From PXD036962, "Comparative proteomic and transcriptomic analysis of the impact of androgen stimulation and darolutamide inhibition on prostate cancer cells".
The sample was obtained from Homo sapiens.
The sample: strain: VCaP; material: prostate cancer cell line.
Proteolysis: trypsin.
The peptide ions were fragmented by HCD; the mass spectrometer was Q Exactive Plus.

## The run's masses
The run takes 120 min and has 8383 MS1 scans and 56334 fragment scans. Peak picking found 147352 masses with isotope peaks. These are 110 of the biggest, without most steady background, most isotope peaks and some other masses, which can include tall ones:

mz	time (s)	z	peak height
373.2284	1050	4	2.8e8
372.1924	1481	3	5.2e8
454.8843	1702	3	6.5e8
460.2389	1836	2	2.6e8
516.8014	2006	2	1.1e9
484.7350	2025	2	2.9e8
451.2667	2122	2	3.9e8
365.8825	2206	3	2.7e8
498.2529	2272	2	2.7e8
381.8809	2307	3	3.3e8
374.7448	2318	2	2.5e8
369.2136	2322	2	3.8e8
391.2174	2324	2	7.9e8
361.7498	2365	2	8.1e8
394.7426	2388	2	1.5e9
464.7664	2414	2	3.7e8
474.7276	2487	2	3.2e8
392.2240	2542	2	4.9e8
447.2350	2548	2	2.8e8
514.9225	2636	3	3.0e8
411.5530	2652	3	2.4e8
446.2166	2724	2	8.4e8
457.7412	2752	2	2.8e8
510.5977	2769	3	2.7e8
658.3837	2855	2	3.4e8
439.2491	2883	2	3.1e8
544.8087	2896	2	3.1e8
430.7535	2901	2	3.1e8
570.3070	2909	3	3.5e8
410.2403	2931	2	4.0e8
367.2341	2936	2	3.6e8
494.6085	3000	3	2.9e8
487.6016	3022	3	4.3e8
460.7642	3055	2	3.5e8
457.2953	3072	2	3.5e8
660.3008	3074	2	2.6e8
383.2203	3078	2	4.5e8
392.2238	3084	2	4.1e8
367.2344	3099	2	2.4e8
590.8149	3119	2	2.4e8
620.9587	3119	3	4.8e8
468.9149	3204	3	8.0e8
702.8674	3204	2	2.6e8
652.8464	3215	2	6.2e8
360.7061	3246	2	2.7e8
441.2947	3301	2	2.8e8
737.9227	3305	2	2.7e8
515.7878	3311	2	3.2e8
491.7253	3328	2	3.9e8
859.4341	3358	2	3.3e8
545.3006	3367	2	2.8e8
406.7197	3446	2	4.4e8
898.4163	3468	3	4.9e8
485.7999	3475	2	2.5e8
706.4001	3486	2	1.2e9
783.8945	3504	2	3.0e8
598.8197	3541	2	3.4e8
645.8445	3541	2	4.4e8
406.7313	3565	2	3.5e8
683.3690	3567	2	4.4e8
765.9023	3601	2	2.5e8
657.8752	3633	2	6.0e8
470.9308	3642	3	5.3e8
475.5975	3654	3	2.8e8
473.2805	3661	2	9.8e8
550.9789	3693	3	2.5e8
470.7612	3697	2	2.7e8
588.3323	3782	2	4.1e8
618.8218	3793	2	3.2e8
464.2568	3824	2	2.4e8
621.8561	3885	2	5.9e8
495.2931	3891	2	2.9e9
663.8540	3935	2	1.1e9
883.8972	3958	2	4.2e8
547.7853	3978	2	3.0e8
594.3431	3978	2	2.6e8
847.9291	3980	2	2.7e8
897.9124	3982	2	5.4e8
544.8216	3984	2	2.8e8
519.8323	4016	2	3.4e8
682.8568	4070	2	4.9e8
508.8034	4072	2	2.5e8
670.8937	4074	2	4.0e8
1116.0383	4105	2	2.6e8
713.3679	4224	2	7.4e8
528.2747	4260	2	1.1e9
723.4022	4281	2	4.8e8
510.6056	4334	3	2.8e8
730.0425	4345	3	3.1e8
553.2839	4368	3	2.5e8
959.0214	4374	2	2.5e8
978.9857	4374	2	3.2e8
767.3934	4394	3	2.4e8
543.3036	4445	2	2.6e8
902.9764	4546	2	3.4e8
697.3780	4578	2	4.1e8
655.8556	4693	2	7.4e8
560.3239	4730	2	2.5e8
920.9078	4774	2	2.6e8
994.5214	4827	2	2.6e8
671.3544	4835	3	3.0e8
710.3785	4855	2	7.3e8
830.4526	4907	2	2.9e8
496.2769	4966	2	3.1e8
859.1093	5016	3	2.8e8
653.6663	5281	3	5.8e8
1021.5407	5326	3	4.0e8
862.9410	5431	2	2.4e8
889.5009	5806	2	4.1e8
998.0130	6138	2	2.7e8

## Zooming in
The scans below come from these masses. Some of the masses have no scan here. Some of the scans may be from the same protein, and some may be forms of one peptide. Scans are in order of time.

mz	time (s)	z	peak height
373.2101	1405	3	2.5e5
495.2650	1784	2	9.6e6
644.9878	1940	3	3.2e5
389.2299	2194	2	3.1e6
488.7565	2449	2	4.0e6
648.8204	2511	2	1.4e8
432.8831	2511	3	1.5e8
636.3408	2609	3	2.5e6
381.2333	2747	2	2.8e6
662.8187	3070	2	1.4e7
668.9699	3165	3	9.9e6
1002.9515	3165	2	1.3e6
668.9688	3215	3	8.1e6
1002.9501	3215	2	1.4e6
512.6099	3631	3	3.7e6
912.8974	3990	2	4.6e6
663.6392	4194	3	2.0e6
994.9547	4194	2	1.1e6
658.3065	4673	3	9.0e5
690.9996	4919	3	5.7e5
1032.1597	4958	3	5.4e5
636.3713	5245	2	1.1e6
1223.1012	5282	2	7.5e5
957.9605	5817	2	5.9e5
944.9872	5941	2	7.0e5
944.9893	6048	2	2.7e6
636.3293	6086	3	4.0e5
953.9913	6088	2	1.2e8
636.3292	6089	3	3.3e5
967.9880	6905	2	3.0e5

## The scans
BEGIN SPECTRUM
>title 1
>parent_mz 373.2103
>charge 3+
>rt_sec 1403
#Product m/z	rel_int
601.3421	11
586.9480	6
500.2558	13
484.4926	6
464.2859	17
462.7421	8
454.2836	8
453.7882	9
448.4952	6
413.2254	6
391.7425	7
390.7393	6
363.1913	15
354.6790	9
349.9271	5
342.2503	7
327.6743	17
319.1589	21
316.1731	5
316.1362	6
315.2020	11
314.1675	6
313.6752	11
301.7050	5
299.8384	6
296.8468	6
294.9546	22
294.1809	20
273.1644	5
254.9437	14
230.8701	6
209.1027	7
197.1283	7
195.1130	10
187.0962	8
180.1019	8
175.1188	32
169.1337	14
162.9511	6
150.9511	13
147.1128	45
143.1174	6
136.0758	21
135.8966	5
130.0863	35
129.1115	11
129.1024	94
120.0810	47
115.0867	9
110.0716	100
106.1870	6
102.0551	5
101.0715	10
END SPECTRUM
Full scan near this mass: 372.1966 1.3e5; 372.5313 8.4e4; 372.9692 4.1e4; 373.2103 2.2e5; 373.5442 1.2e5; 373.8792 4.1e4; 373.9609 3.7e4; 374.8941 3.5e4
Interpretation: KM[Oxidation]IQHAVFK
How sure: 0.99
Annotated peaks: 110.0716 H immonium, 129.1024 y(1)-H2O, 120.0810 F immonium, 147.1128 y(1), 130.0863 y(1)-NH3, 319.1589 b(5)-NH3++, 294.1809 y(2), 327.6743 b(5)++, 464.2859 y(4), 363.1913 b(6)++, 500.2558 b(4)-NH3, 601.3421 y(5), 101.0715 Q immonium, 195.1130 b(3)++, 354.6790 b(6)-NH3++, 209.1027 int HA, 197.1283 y(3)++

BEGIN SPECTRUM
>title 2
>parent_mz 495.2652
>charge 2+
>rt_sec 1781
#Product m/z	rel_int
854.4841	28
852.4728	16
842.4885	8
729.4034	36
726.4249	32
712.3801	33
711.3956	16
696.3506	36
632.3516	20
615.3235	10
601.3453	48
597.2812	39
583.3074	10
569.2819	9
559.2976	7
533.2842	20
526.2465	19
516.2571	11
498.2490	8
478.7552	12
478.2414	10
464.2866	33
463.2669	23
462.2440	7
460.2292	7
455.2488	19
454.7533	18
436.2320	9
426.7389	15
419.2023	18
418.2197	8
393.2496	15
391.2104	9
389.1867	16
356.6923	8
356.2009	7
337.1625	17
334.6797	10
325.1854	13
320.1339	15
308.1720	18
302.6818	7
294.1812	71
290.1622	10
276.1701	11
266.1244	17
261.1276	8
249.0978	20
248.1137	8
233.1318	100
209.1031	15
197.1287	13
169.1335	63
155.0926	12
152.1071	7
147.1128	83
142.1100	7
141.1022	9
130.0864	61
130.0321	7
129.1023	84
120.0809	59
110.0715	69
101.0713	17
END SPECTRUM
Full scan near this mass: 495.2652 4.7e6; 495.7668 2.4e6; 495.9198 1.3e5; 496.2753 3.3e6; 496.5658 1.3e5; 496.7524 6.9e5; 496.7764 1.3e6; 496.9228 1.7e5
Against scan 1, the neutral mass is about 128.09 Da lighter. Shared peaks include scan 1's y(1), y(2), y(4) and y(5).
Interpretation: M[Oxidation]IQHAVFK
How sure: 0.99
Annotated peaks: 233.1318 a(2), 129.1023 y(1)-H2O, 147.1128 y(1), 294.1812 y(2), 110.0715 H immonium, 130.0864 y(1)-NH3, 120.0809 F immonium, 601.3453 y(5), 597.2812 b(5), 696.3506 b(6), 729.4034 y(6), 712.3801 y(6)-NH3, 464.2866 y(4), 463.2669 precursor-CH4SO++, 533.2842 b(5)-CH4SO, 632.3516 b(6)-CH4SO, 526.2465 b(4), 308.1720 int HAV, 101.0713 Q immonium, 266.1244 int QH, 337.1625 int QHA, 389.1867 b(3), 209.1031 int HA, 393.2496 y(3), 325.1854 b(3)-CH4SO, 197.1287 b(2)-CH4SO, 276.1701 y(2)-H2O, 436.2320 int QHAV, 842.4885 y(7), 261.1276 b(2), 498.2490 a(4), 356.6923 y(6)-NH3++, 462.2440 b(4)-CH4SO

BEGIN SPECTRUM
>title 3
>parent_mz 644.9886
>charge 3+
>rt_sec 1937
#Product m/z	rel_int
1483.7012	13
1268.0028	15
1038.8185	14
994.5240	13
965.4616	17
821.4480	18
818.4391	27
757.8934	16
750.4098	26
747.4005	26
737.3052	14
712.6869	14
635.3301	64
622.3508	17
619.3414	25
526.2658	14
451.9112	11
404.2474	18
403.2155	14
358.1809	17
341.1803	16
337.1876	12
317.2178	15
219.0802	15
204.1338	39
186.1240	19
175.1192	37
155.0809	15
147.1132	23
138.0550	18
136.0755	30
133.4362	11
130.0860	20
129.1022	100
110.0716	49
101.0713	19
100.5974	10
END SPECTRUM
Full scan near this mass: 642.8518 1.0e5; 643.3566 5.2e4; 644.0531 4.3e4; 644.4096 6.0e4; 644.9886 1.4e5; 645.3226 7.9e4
Interpretation: KPEGPIQAM[Oxidation]M[Oxidation]AQSQSLGK
How sure: 0.99
Annotated peaks: 129.1022 y(1)-H2O, 204.1338 y(2), 818.4391 y(8), 747.4005 y(7), 750.4098 b(7), 619.3414 y(6), 147.1132 y(1), 130.0860 y(1)-NH3, 101.0713 Q immonium, 186.1240 y(2)-H2O, 404.2474 y(4), 821.4480 b(8), 965.4616 y(9), 622.3508 b(6), 317.2178 y(3), 337.1876 b(3)-H2O

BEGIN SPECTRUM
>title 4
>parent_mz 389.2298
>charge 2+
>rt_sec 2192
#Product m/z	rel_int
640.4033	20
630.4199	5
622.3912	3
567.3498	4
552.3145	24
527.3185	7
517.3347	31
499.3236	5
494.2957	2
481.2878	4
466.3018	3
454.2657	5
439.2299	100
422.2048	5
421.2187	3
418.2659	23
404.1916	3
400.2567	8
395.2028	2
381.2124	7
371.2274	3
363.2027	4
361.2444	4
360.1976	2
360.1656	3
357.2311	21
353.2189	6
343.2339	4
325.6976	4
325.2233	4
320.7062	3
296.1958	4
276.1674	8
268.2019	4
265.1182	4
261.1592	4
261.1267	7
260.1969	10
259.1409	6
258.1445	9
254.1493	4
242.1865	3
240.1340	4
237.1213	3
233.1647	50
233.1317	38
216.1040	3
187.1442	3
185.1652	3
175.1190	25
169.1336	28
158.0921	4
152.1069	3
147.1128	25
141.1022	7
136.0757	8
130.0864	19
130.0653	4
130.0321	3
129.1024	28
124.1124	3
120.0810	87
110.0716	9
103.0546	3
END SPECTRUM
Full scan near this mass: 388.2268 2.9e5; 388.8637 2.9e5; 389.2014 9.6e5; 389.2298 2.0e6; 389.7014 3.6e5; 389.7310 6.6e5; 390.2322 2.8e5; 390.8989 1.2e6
Interpretation: M[Oxidation]IVGTLK
How sure: 0.99
Annotated peaks: 233.1317 a(2), 517.3347 y(5), 129.1024 y(1)-H2O, 147.1128 y(1), 418.2659 y(4), 357.2311 precursor-CH4SO++, 130.0864 y(1)-NH3, 260.1969 y(2), 258.1445 int VGT, 400.2567 y(4)-H2O, 261.1267 b(2), 353.2189 b(4)-CH4SO, 454.2657 b(5)-CH4SO, 630.4199 y(6), 499.3236 y(5)-H2O, 240.1340 int VGT-H2O, 343.2339 y(3)-H2O, 567.3498 b(6)-CH4SO, 296.1958 b(3)-CH4SO, 361.2444 y(3), 371.2274 int IVGT, 242.1865 y(2)-H2O, 360.1976 b(3)

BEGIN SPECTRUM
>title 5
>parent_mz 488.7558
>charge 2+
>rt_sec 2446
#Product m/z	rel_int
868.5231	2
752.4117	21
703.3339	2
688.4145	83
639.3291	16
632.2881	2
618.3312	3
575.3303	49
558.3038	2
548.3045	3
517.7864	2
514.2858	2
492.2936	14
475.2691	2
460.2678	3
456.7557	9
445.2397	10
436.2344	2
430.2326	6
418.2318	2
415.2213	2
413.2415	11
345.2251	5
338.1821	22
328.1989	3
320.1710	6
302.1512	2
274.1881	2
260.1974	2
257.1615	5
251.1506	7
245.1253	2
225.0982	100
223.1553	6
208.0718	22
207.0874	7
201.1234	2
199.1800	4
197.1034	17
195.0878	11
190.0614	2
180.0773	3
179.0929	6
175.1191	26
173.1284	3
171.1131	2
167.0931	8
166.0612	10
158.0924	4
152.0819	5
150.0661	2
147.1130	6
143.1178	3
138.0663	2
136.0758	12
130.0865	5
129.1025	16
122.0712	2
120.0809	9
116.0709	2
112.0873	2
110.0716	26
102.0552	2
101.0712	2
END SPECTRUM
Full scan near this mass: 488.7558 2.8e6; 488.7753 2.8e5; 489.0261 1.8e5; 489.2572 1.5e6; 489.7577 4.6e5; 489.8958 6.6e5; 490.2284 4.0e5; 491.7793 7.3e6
Interpretation: SHLM[Oxidation]FAVR
How sure: 0.98
Annotated peaks: 225.0982 b(2), 688.4145 y(6)-CH4SO, 575.3303 y(5)-CH4SO, 110.0716 H immonium, 175.1191 y(1), 338.1821 b(3), 752.4117 y(6), 197.1034 a(2), 639.3291 y(5), 492.2936 y(4), 413.2415 y(7)-CH4SO++, 445.2397 y(7)++, 120.0809 F immonium, 456.7557 precursor-CH4SO++, 207.0874 b(2)-H2O, 251.1506 int HL, 320.1710 y(5)++, 223.1553 int HL-CO, 257.1615 y(2)-NH3, 345.2251 y(3), 158.0924 y(1)-NH3, 143.1178 int AV-CO, 328.1989 y(3)-NH3, 274.1881 y(2), 112.0873 R-NH3 immonium, 475.2691 y(4)-NH3, 632.2881 b(5), 171.1131 int AV

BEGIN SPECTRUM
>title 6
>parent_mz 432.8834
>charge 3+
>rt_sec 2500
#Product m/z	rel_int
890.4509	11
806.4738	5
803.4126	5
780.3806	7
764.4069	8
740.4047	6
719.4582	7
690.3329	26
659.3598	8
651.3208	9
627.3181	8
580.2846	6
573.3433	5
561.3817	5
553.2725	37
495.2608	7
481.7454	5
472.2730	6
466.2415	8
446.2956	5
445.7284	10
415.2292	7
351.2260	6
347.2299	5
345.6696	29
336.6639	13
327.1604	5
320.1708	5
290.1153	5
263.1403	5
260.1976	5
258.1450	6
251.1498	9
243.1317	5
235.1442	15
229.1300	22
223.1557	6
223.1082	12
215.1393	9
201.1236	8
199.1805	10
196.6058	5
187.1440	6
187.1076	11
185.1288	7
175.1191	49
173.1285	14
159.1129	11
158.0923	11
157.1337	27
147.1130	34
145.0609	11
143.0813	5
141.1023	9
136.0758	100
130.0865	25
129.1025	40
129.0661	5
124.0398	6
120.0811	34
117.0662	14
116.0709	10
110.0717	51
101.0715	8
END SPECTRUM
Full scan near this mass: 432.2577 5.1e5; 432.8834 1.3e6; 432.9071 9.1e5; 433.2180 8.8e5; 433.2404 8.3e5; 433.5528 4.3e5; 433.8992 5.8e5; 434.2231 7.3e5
Interpretation: GSYVSIHSSGFR
How sure: 0.99
Annotated peaks: 136.0758 Y immonium, 110.0717 H immonium, 175.1191 y(1), 553.2725 y(5), 120.0811 F immonium, 345.6696 y(6)++, 690.3329 y(6), 235.1442 int YV-CO, 173.1285 int SI-CO, 117.0662 a(2), 336.6639 y(6)-H2O++, 159.1129 int VS-CO, 145.0609 b(2), 890.4509 y(8), 187.1076 int VS, 158.0923 y(1)-NH3, 445.7284 y(8)++, 251.1498 int IH, 201.1236 int SI, 466.2415 y(4), 495.2608 y(9)++, 223.1557 int IH-CO, 803.4126 y(7), 263.1403 int YV, 290.1153 b(3)-H2O

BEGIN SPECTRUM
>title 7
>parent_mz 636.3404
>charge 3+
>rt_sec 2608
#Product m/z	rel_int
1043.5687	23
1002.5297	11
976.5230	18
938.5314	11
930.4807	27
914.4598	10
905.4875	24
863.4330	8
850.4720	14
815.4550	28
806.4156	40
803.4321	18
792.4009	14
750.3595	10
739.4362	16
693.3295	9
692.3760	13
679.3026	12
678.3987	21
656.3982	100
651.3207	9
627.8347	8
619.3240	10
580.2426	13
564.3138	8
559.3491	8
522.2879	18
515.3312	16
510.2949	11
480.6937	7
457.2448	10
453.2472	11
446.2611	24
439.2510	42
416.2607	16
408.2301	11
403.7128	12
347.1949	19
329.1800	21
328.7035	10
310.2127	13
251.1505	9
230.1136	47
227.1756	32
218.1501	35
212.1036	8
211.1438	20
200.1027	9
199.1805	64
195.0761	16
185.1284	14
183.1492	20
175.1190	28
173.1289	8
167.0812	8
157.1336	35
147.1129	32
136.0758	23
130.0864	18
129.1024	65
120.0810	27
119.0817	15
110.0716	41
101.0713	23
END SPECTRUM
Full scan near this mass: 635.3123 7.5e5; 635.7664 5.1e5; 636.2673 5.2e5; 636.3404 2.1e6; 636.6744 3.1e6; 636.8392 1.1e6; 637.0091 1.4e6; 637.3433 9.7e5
Interpretation: ILEAHQNVAQM[Oxidation]PLVEAK
How sure: 0.99
Annotated peaks: 656.3982 y(6), 129.1024 y(1)-H2O, 199.1805 a(2), 110.0716 H immonium, 806.4156 b(7), 218.1501 y(2), 147.1129 y(1), 227.1756 b(2), 446.2611 y(4), 905.4875 b(8), 101.0713 Q immonium, 329.1800 y(3)-H2O, 183.1492 int PL-CO, 211.1438 int PL, 347.1949 y(3), 976.5230 b(9), 130.0864 y(1)-NH3, 803.4321 y(7), 739.4362 y(7)-CH4SO, 692.3760 b(6), 310.2127 int PLV, 403.7128 b(7)++, 510.2949 int PLVEA, 453.2472 b(8)++, 938.5314 y(9)-CH4SO, 1002.5297 y(9), 914.4598 y(8)-NH3, 328.7035 y(6)++, 457.2448 y(8)-H2O++, 200.1027 int AQ, 559.3491 y(5), 564.3138 b(5)

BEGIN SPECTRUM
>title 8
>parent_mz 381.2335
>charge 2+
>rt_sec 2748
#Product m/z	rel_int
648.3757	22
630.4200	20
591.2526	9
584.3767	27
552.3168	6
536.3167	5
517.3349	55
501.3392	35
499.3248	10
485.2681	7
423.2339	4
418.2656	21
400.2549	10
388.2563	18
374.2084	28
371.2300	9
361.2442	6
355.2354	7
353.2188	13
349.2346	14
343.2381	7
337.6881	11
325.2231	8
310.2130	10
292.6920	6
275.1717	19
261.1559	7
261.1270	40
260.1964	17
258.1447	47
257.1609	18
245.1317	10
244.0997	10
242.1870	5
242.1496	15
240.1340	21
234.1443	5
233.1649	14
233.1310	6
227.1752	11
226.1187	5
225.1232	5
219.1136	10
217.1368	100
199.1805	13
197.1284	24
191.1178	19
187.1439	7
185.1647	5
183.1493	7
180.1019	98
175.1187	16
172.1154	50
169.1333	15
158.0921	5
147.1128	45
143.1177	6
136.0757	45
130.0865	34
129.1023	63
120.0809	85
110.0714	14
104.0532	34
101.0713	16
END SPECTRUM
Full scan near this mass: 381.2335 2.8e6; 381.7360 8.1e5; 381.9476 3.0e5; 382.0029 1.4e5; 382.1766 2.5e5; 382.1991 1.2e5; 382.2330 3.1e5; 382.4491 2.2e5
Relative to scan 4, this peptide measures about 15.99 Da lighter. Shared peaks include scan 4's y(1), y(2), y(3), y(4), y(5) and y(6). Shifted by that mass: scan 4's b(2) to 245.1317.
Interpretation: MIVGTLK
How sure: 0.99
Annotated peaks: 217.1368 a(2), 129.1023 y(1)-H2O, 517.3349 y(5), 258.1447 int VGT, 147.1128 y(1), 104.0532 M immonium, 130.0865 y(1)-NH3, 240.1340 int VGT-H2O, 418.2656 y(4), 630.4200 y(6), 260.1964 y(2), 245.1317 b(2), 400.2549 y(4)-H2O, 499.3248 y(5)-H2O, 371.2300 int IVGT, 361.2442 y(3), 242.1870 y(2)-H2O

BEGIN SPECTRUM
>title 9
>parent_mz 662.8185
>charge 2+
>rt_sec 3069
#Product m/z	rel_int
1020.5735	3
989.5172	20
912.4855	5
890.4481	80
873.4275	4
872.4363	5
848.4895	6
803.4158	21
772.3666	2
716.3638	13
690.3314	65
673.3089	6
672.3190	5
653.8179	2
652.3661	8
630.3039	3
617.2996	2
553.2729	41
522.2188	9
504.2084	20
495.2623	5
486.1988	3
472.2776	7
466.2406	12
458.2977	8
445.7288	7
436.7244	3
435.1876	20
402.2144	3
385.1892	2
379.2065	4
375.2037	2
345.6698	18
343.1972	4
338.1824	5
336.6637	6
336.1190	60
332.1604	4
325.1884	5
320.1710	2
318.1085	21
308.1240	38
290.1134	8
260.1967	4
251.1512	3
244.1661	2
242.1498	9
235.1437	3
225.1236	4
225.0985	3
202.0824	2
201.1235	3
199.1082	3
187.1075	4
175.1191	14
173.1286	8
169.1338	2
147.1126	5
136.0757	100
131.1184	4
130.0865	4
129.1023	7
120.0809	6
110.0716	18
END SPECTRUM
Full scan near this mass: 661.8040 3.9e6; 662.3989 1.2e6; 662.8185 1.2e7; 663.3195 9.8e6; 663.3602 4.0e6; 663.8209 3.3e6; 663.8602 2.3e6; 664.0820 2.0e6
Compared with scan 6, this peptide measures about 27.99 Da heavier. Shared peaks include scan 6's y(4), y(5), y(6), y(6)++, y(7), y(8), y(8)++ and y(9)++.
Interpretation: [Formyl]-GSYVSIHSSGFR
How sure: 0.85
Annotated peaks: 136.0757 Y immonium, 890.4481 y(8), 690.3314 y(6), 336.1190 b(3), 553.2729 y(5), 308.1240 a(3), 318.1085 b(3)-H2O, 803.4158 y(7), 504.2084 b(5)-H2O, 989.5172 y(9), 435.1876 b(4), 345.6698 y(6)++, 110.0716 H immonium, 175.1191 y(1), 466.2406 y(4), 522.2188 b(5), 173.1286 int SI-CO, 445.7288 y(8)++, 120.0809 F immonium, 336.6637 y(6)-H2O++, 673.3089 y(6)-NH3, 872.4363 y(8)-H2O, 338.1824 int SIH, 495.2623 y(9)++, 672.3190 y(6)-H2O, 873.4275 y(8)-NH3, 187.1075 int VS, 379.2065 y(3), 225.0985 int HS, 201.1235 int SI, 402.2144 y(7)++, 436.7244 y(8)-H2O++, 251.1512 int IH, 772.3666 b(7), 617.2996 b(6)-H2O, 653.8179 precursor-H2O++, 320.1710 int SIH-H2O

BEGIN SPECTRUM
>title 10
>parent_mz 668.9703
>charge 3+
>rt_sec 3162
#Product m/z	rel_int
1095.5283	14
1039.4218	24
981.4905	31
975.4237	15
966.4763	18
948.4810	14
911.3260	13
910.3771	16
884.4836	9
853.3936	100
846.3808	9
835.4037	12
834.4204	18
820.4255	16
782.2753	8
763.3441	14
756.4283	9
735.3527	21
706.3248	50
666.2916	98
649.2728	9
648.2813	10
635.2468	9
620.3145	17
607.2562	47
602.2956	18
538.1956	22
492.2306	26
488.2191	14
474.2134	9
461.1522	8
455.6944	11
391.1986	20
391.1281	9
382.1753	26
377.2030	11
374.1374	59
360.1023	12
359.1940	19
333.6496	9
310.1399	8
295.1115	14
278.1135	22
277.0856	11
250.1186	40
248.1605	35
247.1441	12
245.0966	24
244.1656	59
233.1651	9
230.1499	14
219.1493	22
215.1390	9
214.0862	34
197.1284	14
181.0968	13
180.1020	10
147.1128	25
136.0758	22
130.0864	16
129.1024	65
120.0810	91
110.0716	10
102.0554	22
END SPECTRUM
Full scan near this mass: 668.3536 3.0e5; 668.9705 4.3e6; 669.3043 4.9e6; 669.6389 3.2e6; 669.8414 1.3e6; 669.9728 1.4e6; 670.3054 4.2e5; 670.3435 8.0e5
Interpretation: KFM[Oxidation]QDPM[Oxidation]EIFVDDETK
How sure: 0.99
Annotated peaks: 853.3936 y(7), 666.2916 b(5), 120.0810 F immonium, 129.1024 y(1)-H2O, 374.1374 int PM[Oxidation]E, 706.3248 y(6), 607.2562 y(5), 248.1605 y(2), 382.1753 b(6)++, 492.2306 y(4), 147.1128 y(1), 1039.4218 b(8), 245.0966 int PM[Oxidation], 102.0554 E immonium, 219.1493 int FV-CO, 538.1956 int FM[Oxidation]QD, 735.3527 a(6), 359.1940 y(3)-H2O, 602.2956 b(5)-CH4SO, 966.4763 y(8), 130.0864 y(1)-NH3, 910.3771 b(7), 975.4237 b(8)-CH4SO, 763.3441 b(6), 1095.5283 y(9), 295.1115 int FM[Oxidation], 230.1499 y(2)-H2O, 360.1023 int DDE, 247.1441 int FV, 377.2030 y(3), 455.6944 b(7)++, 277.0856 int M[Oxidation]E, 648.2813 b(5)-H2O, 180.1020 y(3)-H2O++, 846.3808 b(7)-CH4SO, 333.6496 b(5)++, 391.1281 int M[Oxidation]QD, 461.1522 int DDET

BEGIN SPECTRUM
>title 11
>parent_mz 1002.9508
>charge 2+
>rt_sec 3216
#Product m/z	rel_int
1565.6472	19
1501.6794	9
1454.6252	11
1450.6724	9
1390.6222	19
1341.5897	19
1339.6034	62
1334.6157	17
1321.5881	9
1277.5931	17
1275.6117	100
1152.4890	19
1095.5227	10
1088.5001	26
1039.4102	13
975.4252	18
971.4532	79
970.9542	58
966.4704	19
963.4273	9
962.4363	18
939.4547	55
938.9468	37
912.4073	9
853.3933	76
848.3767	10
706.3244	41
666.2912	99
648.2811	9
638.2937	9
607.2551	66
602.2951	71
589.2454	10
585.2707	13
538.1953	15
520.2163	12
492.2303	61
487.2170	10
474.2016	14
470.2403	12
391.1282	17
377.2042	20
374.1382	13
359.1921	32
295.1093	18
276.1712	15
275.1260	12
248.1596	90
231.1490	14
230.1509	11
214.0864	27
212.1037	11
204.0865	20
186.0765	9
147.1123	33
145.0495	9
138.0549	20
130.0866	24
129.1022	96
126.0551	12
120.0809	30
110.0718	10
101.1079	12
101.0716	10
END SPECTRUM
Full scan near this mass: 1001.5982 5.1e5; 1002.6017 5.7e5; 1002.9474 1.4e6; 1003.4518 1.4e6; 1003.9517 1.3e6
The same neutral mass as scan 10, in a different charge state. Recurring here: that scan's y(2), y(3), y(4), y(5), y(6), y(7), y(8) and y(9).
Interpretation: KFM[Oxidation]QDPM[Oxidation]EIFVDDETK
How sure: 0.99
Annotated peaks: 1275.6117 y(11)-CH4SO, 666.2912 b(5), 129.1022 y(1)-H2O, 248.1596 y(2), 971.4532 precursor-CH4SO++ isotope, 853.3933 y(7), 602.2951 b(5)-CH4SO, 607.2551 y(5), 1339.6034 y(11), 492.2303 y(4), 970.9542 precursor-CH4SO++, 706.3244 y(6), 147.1123 y(1), 359.1921 y(3)-H2O, 120.0809 F immonium, 1088.5001 b(9)-CH4SO, 130.0866 y(1)-NH3, 377.2042 y(3), 966.4704 y(8), 1152.4890 b(9), 1565.6472 y(13)-NH3, 295.1093 int FM[Oxidation], 975.4252 b(8)-CH4SO, 391.1282 int M[Oxidation]QD, 276.1712 b(2), 538.1953 int FM[Oxidation]QD, 1039.4102 b(8), 374.1382 int PM[Oxidation]E, 520.2163 b(8)++, 101.1079 a(1), 230.1509 y(2)-H2O, 1454.6252 y(12), 589.2454 y(5)-H2O, 101.0716 Q immonium, 1095.5227 y(9), 638.2937 a(5), 648.2811 b(5)-H2O, 1321.5881 y(11)-H2O

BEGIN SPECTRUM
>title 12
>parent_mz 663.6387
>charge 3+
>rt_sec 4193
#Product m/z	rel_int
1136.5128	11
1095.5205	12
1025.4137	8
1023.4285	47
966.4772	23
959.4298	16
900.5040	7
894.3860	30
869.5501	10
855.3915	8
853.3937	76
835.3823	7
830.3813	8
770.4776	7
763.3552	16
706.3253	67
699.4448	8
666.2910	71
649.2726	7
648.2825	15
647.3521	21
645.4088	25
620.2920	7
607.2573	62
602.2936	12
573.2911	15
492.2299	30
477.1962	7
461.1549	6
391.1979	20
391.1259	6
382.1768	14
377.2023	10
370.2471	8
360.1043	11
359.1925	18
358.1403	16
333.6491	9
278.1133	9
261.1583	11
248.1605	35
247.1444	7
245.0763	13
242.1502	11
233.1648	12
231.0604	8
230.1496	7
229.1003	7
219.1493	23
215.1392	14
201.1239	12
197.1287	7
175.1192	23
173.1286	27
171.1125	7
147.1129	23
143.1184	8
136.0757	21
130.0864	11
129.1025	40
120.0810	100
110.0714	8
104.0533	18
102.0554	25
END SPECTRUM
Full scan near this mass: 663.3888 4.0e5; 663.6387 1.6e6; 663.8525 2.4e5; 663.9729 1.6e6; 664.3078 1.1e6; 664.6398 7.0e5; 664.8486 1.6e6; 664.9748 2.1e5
Relative to scan 11, the neutral mass is about 15.99 Da lighter. Shared peaks include scan 11's y(2), y(3), y(4), y(5), y(6), y(7), y(8) and y(9). Shifted by that mass: that scan's b(8) to 1023.4285, b(9) to 1136.5128.
Interpretation: KFM[Oxidation]QDPMEIFVDDETK
How sure: 0.99
Annotated peaks: 120.0810 F immonium, 853.3937 y(7), 666.2910 b(5), 706.3253 y(6), 607.2573 y(5), 1023.4285 b(8), 129.1025 y(1)-H2O, 248.1605 y(2), 894.3860 b(7), 492.2299 y(4), 102.0554 E immonium, 147.1129 y(1), 966.4772 y(8), 219.1493 int FV-CO, 104.0533 M immonium, 359.1925 y(3)-H2O, 959.4298 b(8)-CH4SO, 358.1403 int PME, 648.2825 b(5)-H2O, 382.1768 b(6)++, 245.0763 int DE, 233.1648 int IF-CO, 602.2936 b(5)-CH4SO, 1095.5205 y(9), 360.1043 int DDE, 130.0864 y(1)-NH3, 261.1583 int IF, 1136.5128 b(9), 377.2023 y(3), 333.6491 b(5)++, 830.3813 b(7)-CH4SO, 231.0604 int DD, 247.1444 int FV, 477.1962 int FVDD, 230.1496 y(2)-H2O, 835.3823 y(7)-H2O, 229.1003 int PM, 391.1259 int M[Oxidation]QD, 461.1549 int DDET

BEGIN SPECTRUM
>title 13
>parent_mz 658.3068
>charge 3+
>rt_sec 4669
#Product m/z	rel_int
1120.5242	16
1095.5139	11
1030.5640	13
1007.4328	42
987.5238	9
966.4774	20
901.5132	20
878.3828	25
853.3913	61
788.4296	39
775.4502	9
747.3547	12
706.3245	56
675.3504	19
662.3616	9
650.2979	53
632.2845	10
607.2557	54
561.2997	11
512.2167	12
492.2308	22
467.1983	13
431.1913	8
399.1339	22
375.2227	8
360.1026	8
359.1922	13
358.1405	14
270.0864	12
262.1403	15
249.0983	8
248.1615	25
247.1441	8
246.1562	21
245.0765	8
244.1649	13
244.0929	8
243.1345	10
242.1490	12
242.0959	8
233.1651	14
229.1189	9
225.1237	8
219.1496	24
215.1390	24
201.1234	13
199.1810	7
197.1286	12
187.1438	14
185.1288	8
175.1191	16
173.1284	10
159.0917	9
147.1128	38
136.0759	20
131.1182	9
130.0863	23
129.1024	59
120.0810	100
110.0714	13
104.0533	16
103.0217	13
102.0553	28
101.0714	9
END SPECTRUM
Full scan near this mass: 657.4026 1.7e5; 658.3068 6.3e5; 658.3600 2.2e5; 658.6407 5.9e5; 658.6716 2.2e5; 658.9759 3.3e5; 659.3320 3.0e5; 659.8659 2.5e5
Against scan 12, the neutral mass is about 16.00 Da lighter. Shared peaks include that scan's y(1), y(2), y(4), y(5), y(6), y(7), y(8) and y(9). Shifted by that mass: scan 12's b(5) to 650.2979, b(7) to 878.3828, b(8) to 1007.4328, b(9) to 1120.5242.
Interpretation: KFMQDPMEIFVDDETK
How sure: 0.99
Annotated peaks: 120.0810 F immonium, 853.3913 y(7), 129.1024 y(1)-H2O, 706.3245 y(6), 607.2557 y(5), 650.2979 b(5), 1007.4328 b(8), 147.1128 y(1), 102.0553 E immonium, 248.1615 y(2), 878.3828 b(7), 219.1496 int FV-CO, 215.1390 int EI-CO, 130.0863 y(1)-NH3, 492.2308 y(4), 966.4774 y(8), 104.0533 M immonium, 1120.5242 b(9), 358.1405 int PME, 359.1922 y(3)-H2O, 747.3547 b(6), 1095.5139 y(9), 632.2845 b(5)-H2O, 243.1345 int EI, 101.0714 Q immonium, 244.0929 int QD, 245.0765 int DE, 431.1913 b(7)-NH3++, 360.1026 int DDE, 225.1237 int EI-H2O, 247.1441 int FV

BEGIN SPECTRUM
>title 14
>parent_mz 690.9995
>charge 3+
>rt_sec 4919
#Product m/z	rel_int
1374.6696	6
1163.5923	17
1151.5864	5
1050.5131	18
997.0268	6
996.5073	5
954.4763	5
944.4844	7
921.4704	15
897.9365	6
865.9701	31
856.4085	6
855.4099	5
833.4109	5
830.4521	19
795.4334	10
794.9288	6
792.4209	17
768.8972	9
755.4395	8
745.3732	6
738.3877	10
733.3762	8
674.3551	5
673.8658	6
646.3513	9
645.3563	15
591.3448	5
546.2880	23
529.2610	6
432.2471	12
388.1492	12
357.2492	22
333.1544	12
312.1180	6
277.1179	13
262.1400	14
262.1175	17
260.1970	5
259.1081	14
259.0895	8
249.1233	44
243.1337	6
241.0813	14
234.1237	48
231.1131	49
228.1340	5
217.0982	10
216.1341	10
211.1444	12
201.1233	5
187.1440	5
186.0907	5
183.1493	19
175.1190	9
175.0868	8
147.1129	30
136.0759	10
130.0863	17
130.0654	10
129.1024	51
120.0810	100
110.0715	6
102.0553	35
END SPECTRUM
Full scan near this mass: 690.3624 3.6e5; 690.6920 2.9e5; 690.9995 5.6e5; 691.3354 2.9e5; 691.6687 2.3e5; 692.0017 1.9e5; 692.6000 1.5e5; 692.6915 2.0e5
Interpretation: EFEEASSKLEEFVNGLDK
How sure: 0.99
Annotated peaks: 120.0810 F immonium, 129.1024 y(1)-H2O, 249.1233 a(2), 102.0553 a(1), 147.1129 y(1), 546.2880 y(5), 1050.5131 y(9), 792.4209 y(7), 1163.5923 y(10), 130.0863 y(1)-NH3, 921.4704 y(8), 645.3563 y(6), 259.1081 b(2)-H2O, 262.1400 y(2), 277.1179 b(2), 432.2471 y(4), 388.1492 b(3)-H2O, 216.1341 int SK, 768.8972 y(14)++, 646.3513 y(11)++, 733.3762 y(13)++, 243.1337 int LE, 529.2610 y(5)-NH3, 897.9365 y(16)++, 833.4109 y(15)++

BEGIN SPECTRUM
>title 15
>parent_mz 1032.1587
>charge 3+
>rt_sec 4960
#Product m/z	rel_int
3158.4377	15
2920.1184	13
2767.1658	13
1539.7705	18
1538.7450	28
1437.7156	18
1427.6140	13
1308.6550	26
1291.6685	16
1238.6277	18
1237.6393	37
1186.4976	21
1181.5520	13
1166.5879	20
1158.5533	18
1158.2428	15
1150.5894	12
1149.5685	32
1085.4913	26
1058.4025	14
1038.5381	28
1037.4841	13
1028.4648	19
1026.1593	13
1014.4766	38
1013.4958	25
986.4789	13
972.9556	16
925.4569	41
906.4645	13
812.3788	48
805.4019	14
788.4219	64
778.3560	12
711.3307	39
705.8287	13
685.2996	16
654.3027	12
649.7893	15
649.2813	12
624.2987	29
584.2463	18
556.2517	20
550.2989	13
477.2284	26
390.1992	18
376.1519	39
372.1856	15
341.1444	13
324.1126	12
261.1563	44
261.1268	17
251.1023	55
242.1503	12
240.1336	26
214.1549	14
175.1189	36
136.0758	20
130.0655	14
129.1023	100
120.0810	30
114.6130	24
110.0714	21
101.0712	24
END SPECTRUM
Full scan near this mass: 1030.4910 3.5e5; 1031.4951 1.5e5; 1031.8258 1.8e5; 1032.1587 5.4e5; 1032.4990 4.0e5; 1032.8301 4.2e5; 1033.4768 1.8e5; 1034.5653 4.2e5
Interpretation: DYPAHTEEDKQIQTEAAQLLTSFSEKN isolated at M+1
How sure: 0.99
Annotated peaks: 251.1023 a(2), 812.3788 y(7), 261.1563 y(2), 925.4569 y(8), 376.1519 b(3), 711.3307 y(6), 1237.6393 y(11), 1149.5685 y(10)-NH3, 120.0810 F immonium, 624.2987 y(5), 1038.5381 y(9), 1538.7450 y(14), 1308.6550 y(12), 477.2284 y(4), 101.0712 Q immonium, 110.0714 H immonium, 1186.4976 b(10), 556.2517 a(5), 1166.5879 y(10), 136.0758 Y immonium, 1028.4648 b(18)++, 390.1992 y(3), 1437.7156 y(13), 584.2463 b(5), 1291.6685 y(12)-NH3, 685.2996 b(6), 372.1856 y(3)-H2O, 1058.4025 b(9), 214.1549 int QI-CO, 1026.1593 precursor-NH3+++, 649.2813 b(11)-NH3++, 778.3560 b(13)++, 242.1503 int QI

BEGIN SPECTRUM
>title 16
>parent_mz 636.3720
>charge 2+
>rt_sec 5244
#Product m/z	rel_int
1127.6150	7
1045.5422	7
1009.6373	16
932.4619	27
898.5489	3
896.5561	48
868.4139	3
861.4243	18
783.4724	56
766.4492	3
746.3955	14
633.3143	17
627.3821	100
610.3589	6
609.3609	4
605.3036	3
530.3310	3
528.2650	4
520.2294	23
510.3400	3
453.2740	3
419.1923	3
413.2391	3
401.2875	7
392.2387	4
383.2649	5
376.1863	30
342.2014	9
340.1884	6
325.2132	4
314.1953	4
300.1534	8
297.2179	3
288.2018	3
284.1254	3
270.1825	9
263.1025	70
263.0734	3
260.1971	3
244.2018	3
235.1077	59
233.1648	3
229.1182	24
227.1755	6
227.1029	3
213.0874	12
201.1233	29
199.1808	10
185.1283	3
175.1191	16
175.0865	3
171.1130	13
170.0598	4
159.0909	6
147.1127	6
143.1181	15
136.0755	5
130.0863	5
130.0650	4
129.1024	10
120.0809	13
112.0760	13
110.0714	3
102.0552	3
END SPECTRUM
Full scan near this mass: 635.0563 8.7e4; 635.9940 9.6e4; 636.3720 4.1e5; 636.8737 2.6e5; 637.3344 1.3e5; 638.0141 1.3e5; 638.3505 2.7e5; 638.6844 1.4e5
Interpretation: DFLLK[Formyl]PELLR
How sure: 0.90
Annotated peaks: 627.3821 y(5), 263.1025 b(2), 235.1077 a(2), 783.4724 y(6), 896.5561 y(7), 376.1863 b(3), 175.1191 y(1), 1009.6373 y(8), 120.0809 F immonium, 199.1808 int LL-CO, 270.1825 int LK[Formyl], 401.2875 y(3), 610.3589 y(5)-NH3, 340.1884 int PEL, 227.1755 int LL, 383.2649 int LLK[Formyl], 392.2387 y(6)++, 314.1953 y(5)++, 227.1029 int PE, 102.0552 E immonium, 453.2740 int PELL, 288.2018 y(2), 530.3310 y(4), 766.4492 y(6)-NH3

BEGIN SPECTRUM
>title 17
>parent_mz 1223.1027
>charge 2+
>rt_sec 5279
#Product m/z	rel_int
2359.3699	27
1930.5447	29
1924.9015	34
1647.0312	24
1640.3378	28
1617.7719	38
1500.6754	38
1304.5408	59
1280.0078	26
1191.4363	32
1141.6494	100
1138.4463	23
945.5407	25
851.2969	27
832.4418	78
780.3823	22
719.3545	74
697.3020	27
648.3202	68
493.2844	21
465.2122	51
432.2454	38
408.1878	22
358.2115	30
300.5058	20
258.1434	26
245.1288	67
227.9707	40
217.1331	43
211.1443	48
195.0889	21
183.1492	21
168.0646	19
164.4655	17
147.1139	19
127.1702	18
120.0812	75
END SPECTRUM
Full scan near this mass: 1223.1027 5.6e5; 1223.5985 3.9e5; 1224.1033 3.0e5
Interpretation: IPFYGSYTEMDPVIIASEGVEK
How sure: 0.99
Annotated peaks: 1141.6494 y(11), 832.4418 y(8), 120.0812 F immonium, 719.3545 y(7), 648.3202 y(6), 245.1288 int PF, 1304.5408 b(11), 465.2122 int PFYG, 211.1443 b(2), 217.1331 int PF-CO, 1617.7719 y(15), 432.2454 y(4), 1500.6754 b(13), 1924.9015 y(18), 358.2115 b(3), 258.1434 y(2)-H2O, 945.5407 y(9), 183.1492 a(2), 147.1139 y(1)

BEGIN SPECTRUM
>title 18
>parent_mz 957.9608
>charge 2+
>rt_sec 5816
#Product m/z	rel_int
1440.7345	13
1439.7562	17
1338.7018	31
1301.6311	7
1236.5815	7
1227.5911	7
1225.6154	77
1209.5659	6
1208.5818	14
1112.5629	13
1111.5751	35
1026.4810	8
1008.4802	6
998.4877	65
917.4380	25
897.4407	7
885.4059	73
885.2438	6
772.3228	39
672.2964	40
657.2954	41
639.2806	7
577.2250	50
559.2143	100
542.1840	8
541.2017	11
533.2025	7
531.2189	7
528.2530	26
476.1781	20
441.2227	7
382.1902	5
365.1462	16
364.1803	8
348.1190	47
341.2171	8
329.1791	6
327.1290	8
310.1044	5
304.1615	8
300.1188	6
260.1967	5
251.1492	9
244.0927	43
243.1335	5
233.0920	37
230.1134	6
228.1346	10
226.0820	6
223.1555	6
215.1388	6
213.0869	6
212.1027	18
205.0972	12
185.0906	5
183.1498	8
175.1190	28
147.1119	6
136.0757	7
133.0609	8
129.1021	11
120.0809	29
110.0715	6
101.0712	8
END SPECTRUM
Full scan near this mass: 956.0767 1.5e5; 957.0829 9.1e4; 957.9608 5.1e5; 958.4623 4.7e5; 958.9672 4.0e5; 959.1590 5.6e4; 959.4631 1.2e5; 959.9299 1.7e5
Interpretation: [Formyl]-GFDQTINLILDESHER
How sure: 0.90
Annotated peaks: 559.2143 b(5)-H2O, 1225.6154 y(10), 885.4059 y(7), 998.4877 y(8), 577.2250 b(5), 348.1190 b(3), 244.0927 int DQ, 657.2954 y(5), 672.2964 b(6)-H2O, 772.3228 y(6), 233.0920 b(2), 1111.5751 y(9), 1338.7018 y(11), 120.0809 F immonium, 175.1190 y(1), 528.2530 y(4), 917.4380 b(8), 476.1781 b(4), 212.1027 int QT-H2O, 1439.7562 y(12), 1208.5818 y(10)-NH3, 205.0972 a(2), 228.1346 int IN, 341.2171 int INL, 101.0712 Q immonium, 304.1615 y(2), 441.2227 y(3), 639.2806 y(5)-H2O, 215.1388 int TI, 230.1134 int QT, 110.0715 H immonium

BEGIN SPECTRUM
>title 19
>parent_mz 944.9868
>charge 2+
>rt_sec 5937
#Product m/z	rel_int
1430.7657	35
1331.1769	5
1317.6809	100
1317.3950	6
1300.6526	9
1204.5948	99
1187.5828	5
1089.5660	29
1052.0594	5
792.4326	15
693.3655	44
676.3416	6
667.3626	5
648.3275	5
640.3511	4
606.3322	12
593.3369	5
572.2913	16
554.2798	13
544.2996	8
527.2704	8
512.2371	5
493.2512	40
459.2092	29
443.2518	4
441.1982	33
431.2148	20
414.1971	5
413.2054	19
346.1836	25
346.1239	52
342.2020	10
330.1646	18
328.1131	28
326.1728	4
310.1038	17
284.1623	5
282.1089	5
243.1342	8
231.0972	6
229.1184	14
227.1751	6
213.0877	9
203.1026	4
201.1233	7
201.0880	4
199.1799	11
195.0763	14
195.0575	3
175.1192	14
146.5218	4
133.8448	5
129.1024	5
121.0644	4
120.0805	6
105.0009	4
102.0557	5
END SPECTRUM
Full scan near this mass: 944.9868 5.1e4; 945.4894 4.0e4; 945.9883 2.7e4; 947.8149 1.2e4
Interpretation: ETDLLLDD[Dehydrated]SLVSIFGNR
How sure: 0.75
Other candidates: ETDLLLDDS[Dehydrated]LVSIFGNR - 0.10
The doubt is over which residue is modified.
Annotated peaks, assuming the first: 1317.6809 y(12), 1204.5948 y(11), 346.1239 b(3), 693.3655 y(6), 493.2512 y(4), 1430.7657 y(13), 441.1982 b(4)-H2O, 1089.5660 y(10), 459.2092 b(4), 328.1131 b(3)-H2O, 346.1836 y(3), 431.2148 a(4), 330.1646 int TDL, 572.2913 b(5), 792.4326 y(7), 229.1184 int DL, 175.1192 y(1), 554.2798 b(5)-H2O, 606.3322 y(5), 199.1799 int LL-CO, 342.2020 int DLL, 1300.6526 y(12)-NH3, 213.0877 b(2)-H2O, 544.2996 a(5), 201.1233 int SL, 120.0805 F immonium, 676.3416 y(6)-NH3, 227.1751 int LL, 231.0972 b(2), 667.3626 b(6)-H2O, 102.0557 a(1), 1187.5828 y(11)-NH3, 443.2518 int TDLL, 203.1026 a(2)

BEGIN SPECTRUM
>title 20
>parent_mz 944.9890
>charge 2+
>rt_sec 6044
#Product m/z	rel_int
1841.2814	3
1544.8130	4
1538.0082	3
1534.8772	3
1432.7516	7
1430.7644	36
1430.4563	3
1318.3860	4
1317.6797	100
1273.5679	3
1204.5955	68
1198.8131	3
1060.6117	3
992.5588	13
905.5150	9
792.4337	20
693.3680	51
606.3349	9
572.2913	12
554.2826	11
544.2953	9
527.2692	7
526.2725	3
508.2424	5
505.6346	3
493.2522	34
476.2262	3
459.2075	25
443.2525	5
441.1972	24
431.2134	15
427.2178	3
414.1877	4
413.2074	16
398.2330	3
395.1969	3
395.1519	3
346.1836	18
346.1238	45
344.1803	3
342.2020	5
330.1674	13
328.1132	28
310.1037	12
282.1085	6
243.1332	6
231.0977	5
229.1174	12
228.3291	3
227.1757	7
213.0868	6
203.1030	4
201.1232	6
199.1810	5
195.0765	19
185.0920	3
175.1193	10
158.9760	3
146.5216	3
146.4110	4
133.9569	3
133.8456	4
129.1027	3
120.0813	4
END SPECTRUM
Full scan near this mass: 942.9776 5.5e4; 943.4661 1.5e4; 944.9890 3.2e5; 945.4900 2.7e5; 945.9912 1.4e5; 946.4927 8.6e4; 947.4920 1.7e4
Interpretation: ETDLLLDD[Dehydrated]SLVSIFGNR
How sure: 0.90
Annotated peaks: 1317.6797 y(12), 1204.5955 y(11), 693.3680 y(6), 346.1238 b(3), 1430.7644 y(13), 493.2522 y(4), 328.1132 b(3)-H2O, 459.2075 b(4), 441.1972 b(4)-H2O, 792.4337 y(7), 346.1836 y(3), 431.2134 a(4), 992.5588 y(9), 330.1674 int TDL, 229.1174 int DL, 572.2913 b(5), 554.2826 b(5)-H2O, 175.1193 y(1), 606.3349 y(5), 905.5150 y(8), 544.2953 a(5), 227.1757 int LL, 201.1232 int SL, 213.0868 b(2)-H2O, 199.1810 int LL-CO, 231.0977 b(2), 342.2020 int DLL, 443.2525 int TDLL, 203.1030 a(2), 120.0813 F immonium, 476.2262 y(4)-NH3

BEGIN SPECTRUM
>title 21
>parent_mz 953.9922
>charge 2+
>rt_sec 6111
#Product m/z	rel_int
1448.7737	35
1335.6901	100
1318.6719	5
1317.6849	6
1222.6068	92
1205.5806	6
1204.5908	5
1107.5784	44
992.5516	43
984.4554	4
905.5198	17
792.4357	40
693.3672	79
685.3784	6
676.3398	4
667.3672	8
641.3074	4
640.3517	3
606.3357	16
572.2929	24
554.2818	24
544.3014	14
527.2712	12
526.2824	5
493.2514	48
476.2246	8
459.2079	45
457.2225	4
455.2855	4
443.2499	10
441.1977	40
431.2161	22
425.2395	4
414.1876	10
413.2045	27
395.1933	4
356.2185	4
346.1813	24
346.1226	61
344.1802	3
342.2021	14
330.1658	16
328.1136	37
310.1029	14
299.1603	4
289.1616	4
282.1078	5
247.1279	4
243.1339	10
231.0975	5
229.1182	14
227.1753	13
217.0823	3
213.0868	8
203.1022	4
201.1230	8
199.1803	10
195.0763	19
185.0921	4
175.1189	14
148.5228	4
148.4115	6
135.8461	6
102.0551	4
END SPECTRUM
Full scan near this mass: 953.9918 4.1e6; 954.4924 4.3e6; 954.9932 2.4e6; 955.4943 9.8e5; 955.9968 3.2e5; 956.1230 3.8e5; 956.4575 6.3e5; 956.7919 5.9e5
Relative to scan 20, this peptide measures about 18.01 Da heavier. Shared peaks include scan 20's y(1), y(3), y(4), y(5), y(6), y(7), y(8) and y(9). Moved by the same mass: scan 20's y(11) to 1222.6068, y(12) to 1335.6901, y(13) to 1448.7737.
Interpretation: ETDLLLDDSLVSIFGNR
How sure: 0.99
Annotated peaks: 1335.6901 y(12), 1222.6068 y(11), 693.3672 y(6), 346.1226 b(3), 493.2514 y(4), 459.2079 b(4), 1107.5784 y(10), 992.5516 y(9), 441.1977 b(4)-H2O, 792.4357 y(7), 328.1136 b(3)-H2O, 1448.7737 y(13), 346.1813 y(3), 572.2929 b(5), 554.2818 b(5)-H2O, 431.2161 a(4), 905.5198 y(8), 606.3357 y(5), 330.1658 int TDL, 175.1189 y(1), 342.2021 int DLL, 544.3014 a(5), 229.1182 int DL, 227.1753 int LL, 443.2499 int TDLL, 199.1803 int LL-CO, 201.1230 int SL, 667.3672 b(6)-H2O, 476.2246 y(4)-NH3, 213.0868 b(2)-H2O, 1317.6849 y(12)-H2O, 1205.5806 y(11)-NH3, 685.3784 b(6), 1318.6719 y(12)-NH3, 231.0975 b(2), 1204.5908 y(11)-H2O, 676.3398 y(6)-NH3, 289.1616 y(2), 455.2855 int DLLL, 203.1022 a(2), 984.4554 b(9)-H2O, 102.0551 a(1), 217.0823 int TD

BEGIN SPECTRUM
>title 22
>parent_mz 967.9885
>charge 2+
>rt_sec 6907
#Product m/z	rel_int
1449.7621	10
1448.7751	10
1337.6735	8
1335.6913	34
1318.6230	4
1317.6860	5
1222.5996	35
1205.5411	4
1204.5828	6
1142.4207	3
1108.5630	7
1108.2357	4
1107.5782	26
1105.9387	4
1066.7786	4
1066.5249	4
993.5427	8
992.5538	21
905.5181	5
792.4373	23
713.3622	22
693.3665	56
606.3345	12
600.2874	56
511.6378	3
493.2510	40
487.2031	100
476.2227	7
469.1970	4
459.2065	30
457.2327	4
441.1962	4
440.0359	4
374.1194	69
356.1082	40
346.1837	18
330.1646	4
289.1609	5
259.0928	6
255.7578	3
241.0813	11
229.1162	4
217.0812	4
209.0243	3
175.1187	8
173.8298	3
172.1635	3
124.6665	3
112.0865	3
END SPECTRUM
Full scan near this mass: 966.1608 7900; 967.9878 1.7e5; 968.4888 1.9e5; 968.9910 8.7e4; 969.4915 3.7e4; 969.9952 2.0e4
Relative to scan 21, the neutral mass is about 27.99 Da heavier. Recurring here: that scan's y(6), y(7), y(8), y(9), y(10), y(11), y(12) and y(13). Moved by the same mass: that scan's b(2) to 259.0928, b(3) to 374.1194, b(4) to 487.2031, b(5) to 600.2874.
Interpretation: [Formyl]-ETDLLLDDSLVSIFGNR
How sure: 0.90
Annotated peaks: 487.2031 b(4), 374.1194 b(3), 693.3665 y(6), 600.2874 b(5), 356.1082 b(3)-H2O, 493.2510 y(4), 1222.5996 y(11), 1335.6913 y(12), 459.2065 a(4), 1107.5782 y(10), 792.4373 y(7), 992.5538 y(9), 346.1837 y(3), 606.3345 y(5), 241.0813 b(2)-H2O, 1448.7751 y(13), 175.1187 y(1), 476.2227 y(4)-NH3, 1204.5828 y(11)-H2O, 259.0928 b(2), 905.5181 y(8), 1317.6860 y(12)-H2O, 289.1609 y(2), 330.1646 int TDL, 469.1970 b(4)-H2O, 217.0812 int TD, 229.1162 int DL, 112.0865 R-NH3 immonium

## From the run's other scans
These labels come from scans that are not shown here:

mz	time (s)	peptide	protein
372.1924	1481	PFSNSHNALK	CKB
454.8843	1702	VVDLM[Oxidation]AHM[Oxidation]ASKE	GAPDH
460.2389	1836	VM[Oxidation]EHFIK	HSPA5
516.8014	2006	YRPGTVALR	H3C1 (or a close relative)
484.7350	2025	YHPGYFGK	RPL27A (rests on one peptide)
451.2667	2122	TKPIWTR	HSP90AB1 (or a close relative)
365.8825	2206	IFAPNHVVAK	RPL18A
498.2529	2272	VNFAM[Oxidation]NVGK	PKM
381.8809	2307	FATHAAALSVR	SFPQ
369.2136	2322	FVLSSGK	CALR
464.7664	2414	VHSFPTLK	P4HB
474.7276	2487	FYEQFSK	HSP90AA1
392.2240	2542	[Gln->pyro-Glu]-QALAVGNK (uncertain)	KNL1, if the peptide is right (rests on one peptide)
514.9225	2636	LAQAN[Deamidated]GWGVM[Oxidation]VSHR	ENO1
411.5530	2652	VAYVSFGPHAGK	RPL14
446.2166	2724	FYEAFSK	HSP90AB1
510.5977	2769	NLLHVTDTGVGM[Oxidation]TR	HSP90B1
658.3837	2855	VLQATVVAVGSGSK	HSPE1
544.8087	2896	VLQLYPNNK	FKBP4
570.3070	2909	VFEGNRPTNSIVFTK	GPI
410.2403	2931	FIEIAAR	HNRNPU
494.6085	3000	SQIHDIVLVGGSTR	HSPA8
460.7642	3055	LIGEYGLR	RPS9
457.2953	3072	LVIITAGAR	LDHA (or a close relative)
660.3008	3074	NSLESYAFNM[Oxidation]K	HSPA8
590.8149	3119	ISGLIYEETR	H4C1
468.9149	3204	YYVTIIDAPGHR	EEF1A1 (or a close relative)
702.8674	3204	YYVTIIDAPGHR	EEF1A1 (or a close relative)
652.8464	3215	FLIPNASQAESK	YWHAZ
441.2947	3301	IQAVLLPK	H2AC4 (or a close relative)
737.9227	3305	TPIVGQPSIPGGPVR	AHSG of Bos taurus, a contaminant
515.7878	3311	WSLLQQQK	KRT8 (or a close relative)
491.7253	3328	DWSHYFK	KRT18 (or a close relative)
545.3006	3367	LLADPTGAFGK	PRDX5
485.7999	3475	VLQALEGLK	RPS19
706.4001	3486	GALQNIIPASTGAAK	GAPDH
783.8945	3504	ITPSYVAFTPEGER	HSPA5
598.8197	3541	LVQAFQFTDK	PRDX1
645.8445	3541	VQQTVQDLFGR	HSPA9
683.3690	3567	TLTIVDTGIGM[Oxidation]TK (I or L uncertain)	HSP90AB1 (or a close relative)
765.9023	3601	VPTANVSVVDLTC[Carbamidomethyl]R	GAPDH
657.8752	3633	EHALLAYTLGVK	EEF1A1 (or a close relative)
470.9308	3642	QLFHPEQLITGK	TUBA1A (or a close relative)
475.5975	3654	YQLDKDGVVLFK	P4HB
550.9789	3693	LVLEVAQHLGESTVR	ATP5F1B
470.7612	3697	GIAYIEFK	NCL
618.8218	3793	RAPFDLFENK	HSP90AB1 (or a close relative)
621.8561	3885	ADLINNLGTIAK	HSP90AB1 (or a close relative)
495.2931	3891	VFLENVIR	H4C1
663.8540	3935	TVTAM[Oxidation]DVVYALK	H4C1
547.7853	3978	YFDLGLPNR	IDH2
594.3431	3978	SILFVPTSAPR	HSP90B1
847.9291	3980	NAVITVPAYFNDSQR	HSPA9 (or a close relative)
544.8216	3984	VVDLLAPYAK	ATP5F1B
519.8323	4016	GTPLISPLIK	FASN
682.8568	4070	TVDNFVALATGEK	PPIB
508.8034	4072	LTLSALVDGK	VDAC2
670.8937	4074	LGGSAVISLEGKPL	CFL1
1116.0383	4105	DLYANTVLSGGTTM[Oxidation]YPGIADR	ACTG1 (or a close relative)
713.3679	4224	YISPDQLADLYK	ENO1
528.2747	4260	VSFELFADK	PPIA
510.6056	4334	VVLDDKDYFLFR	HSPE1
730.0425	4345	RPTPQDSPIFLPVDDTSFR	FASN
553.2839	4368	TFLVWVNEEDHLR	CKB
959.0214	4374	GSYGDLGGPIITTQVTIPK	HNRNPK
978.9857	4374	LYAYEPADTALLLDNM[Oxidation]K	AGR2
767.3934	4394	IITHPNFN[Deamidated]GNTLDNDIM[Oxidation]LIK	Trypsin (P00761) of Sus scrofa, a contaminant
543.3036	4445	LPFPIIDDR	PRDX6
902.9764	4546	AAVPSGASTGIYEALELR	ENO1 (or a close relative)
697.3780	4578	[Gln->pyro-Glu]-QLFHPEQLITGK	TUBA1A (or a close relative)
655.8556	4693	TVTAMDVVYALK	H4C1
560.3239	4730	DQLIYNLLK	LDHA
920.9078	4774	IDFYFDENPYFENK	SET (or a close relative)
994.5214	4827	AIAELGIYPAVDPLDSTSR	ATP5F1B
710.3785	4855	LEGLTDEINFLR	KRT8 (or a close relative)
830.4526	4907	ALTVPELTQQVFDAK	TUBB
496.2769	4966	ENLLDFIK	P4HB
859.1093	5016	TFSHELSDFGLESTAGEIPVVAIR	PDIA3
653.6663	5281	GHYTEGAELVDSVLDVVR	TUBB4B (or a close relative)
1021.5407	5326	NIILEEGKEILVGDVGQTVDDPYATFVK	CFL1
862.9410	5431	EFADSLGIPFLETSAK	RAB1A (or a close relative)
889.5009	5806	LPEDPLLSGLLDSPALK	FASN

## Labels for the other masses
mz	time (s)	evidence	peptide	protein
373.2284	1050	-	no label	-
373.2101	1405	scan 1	KM[Oxidation]IQHAVFK	SRP54
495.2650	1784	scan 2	M[Oxidation]IQHAVFK	SRP54
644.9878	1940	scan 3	KPEGPIQAM[Oxidation]M[Oxidation]AQSQSLGK	BCL9
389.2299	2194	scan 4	M[Oxidation]IVGTLK	LSM8
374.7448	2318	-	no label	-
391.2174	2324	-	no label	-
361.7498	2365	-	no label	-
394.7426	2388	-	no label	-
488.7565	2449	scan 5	SHLM[Oxidation]FAVR	TSC22D4
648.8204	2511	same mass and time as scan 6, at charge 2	GSYVSIHSSGFR	DDX39B (or a close relative)
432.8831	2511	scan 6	GSYVSIHSSGFR	DDX39B (or a close relative)
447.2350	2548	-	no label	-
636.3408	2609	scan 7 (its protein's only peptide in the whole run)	ILEAHQNVAQM[Oxidation]PLVEAK	FERMT1 (rests on one peptide)
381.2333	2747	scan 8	MIVGTLK	LSM8
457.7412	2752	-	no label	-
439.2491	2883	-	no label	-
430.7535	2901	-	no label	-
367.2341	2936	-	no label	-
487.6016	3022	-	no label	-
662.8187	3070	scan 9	[Formyl]-GSYVSIHSSGFR	DDX39B (or a close relative)
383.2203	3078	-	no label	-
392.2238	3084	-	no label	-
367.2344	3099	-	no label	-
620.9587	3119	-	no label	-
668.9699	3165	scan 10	KFM[Oxidation]QDPM[Oxidation]EIFVDDETK	DDX39B
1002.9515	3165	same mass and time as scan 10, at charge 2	KFM[Oxidation]QDPM[Oxidation]EIFVDDETK	DDX39B
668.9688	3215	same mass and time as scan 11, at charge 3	KFM[Oxidation]QDPM[Oxidation]EIFVDDETK	DDX39B
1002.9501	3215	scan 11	KFM[Oxidation]QDPM[Oxidation]EIFVDDETK	DDX39B
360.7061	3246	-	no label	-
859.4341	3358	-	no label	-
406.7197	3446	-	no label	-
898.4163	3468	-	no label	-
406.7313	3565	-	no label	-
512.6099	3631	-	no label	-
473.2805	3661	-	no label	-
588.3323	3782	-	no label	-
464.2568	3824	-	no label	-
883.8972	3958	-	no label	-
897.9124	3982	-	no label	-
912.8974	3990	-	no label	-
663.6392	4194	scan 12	KFM[Oxidation]QDPMEIFVDDETK	DDX39B
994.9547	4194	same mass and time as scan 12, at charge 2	KFM[Oxidation]QDPMEIFVDDETK	DDX39B
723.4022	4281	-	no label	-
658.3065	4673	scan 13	KFMQDPMEIFVDDETK	DDX39B
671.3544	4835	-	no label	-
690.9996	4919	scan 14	EFEEASSKLEEFVNGLDK	RPRD2
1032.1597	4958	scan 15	DYPAHTEEDKQIQTEAAQLLTSFSEKN isolated at M+1	RMDN1
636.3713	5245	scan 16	DFLLK[Formyl]PELLR	DDX39B (or a close relative)
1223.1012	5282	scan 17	IPFYGSYTEMDPVIIASEGVEK	SRP54
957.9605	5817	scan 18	[Formyl]-GFDQTINLILDESHER	LSM8
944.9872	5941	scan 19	ETDLLLDD[Dehydrated]SLVSIFGNR (site uncertain)	PRDX5
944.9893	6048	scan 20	ETDLLLDD[Dehydrated]SLVSIFGNR	PRDX5
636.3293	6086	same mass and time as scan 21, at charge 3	ETDLLLDDSLVSIFGNR	PRDX5
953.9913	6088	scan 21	ETDLLLDDSLVSIFGNR	PRDX5
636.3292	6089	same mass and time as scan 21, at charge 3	ETDLLLDDSLVSIFGNR	PRDX5
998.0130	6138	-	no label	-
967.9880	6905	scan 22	[Formyl]-ETDLLLDDSLVSIFGNR	PRDX5

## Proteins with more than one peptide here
- Scans 1, 2 and 17: 3 peptides of Signal recognition particle subunit SRP54 (SRP54, P61011). These scans cover residues 73-81 and 157-178 of its 504 residues.
- Scans 4, 8 and 18: 2 peptides of U6 snRNA-associated Sm-like protein LSm8 (LSM8, O95777). These scans cover residues 22-44 of its 96 residues.
- Scans 6, 9, 10, 11, 12, 13 and 16: 3 peptides of Spliceosome RNA helicase DDX39B (DDX39B, Q13838). These scans cover residues 37-58 and 241-256 of its 428 residues. 2 of the peptides could also come from a close relative.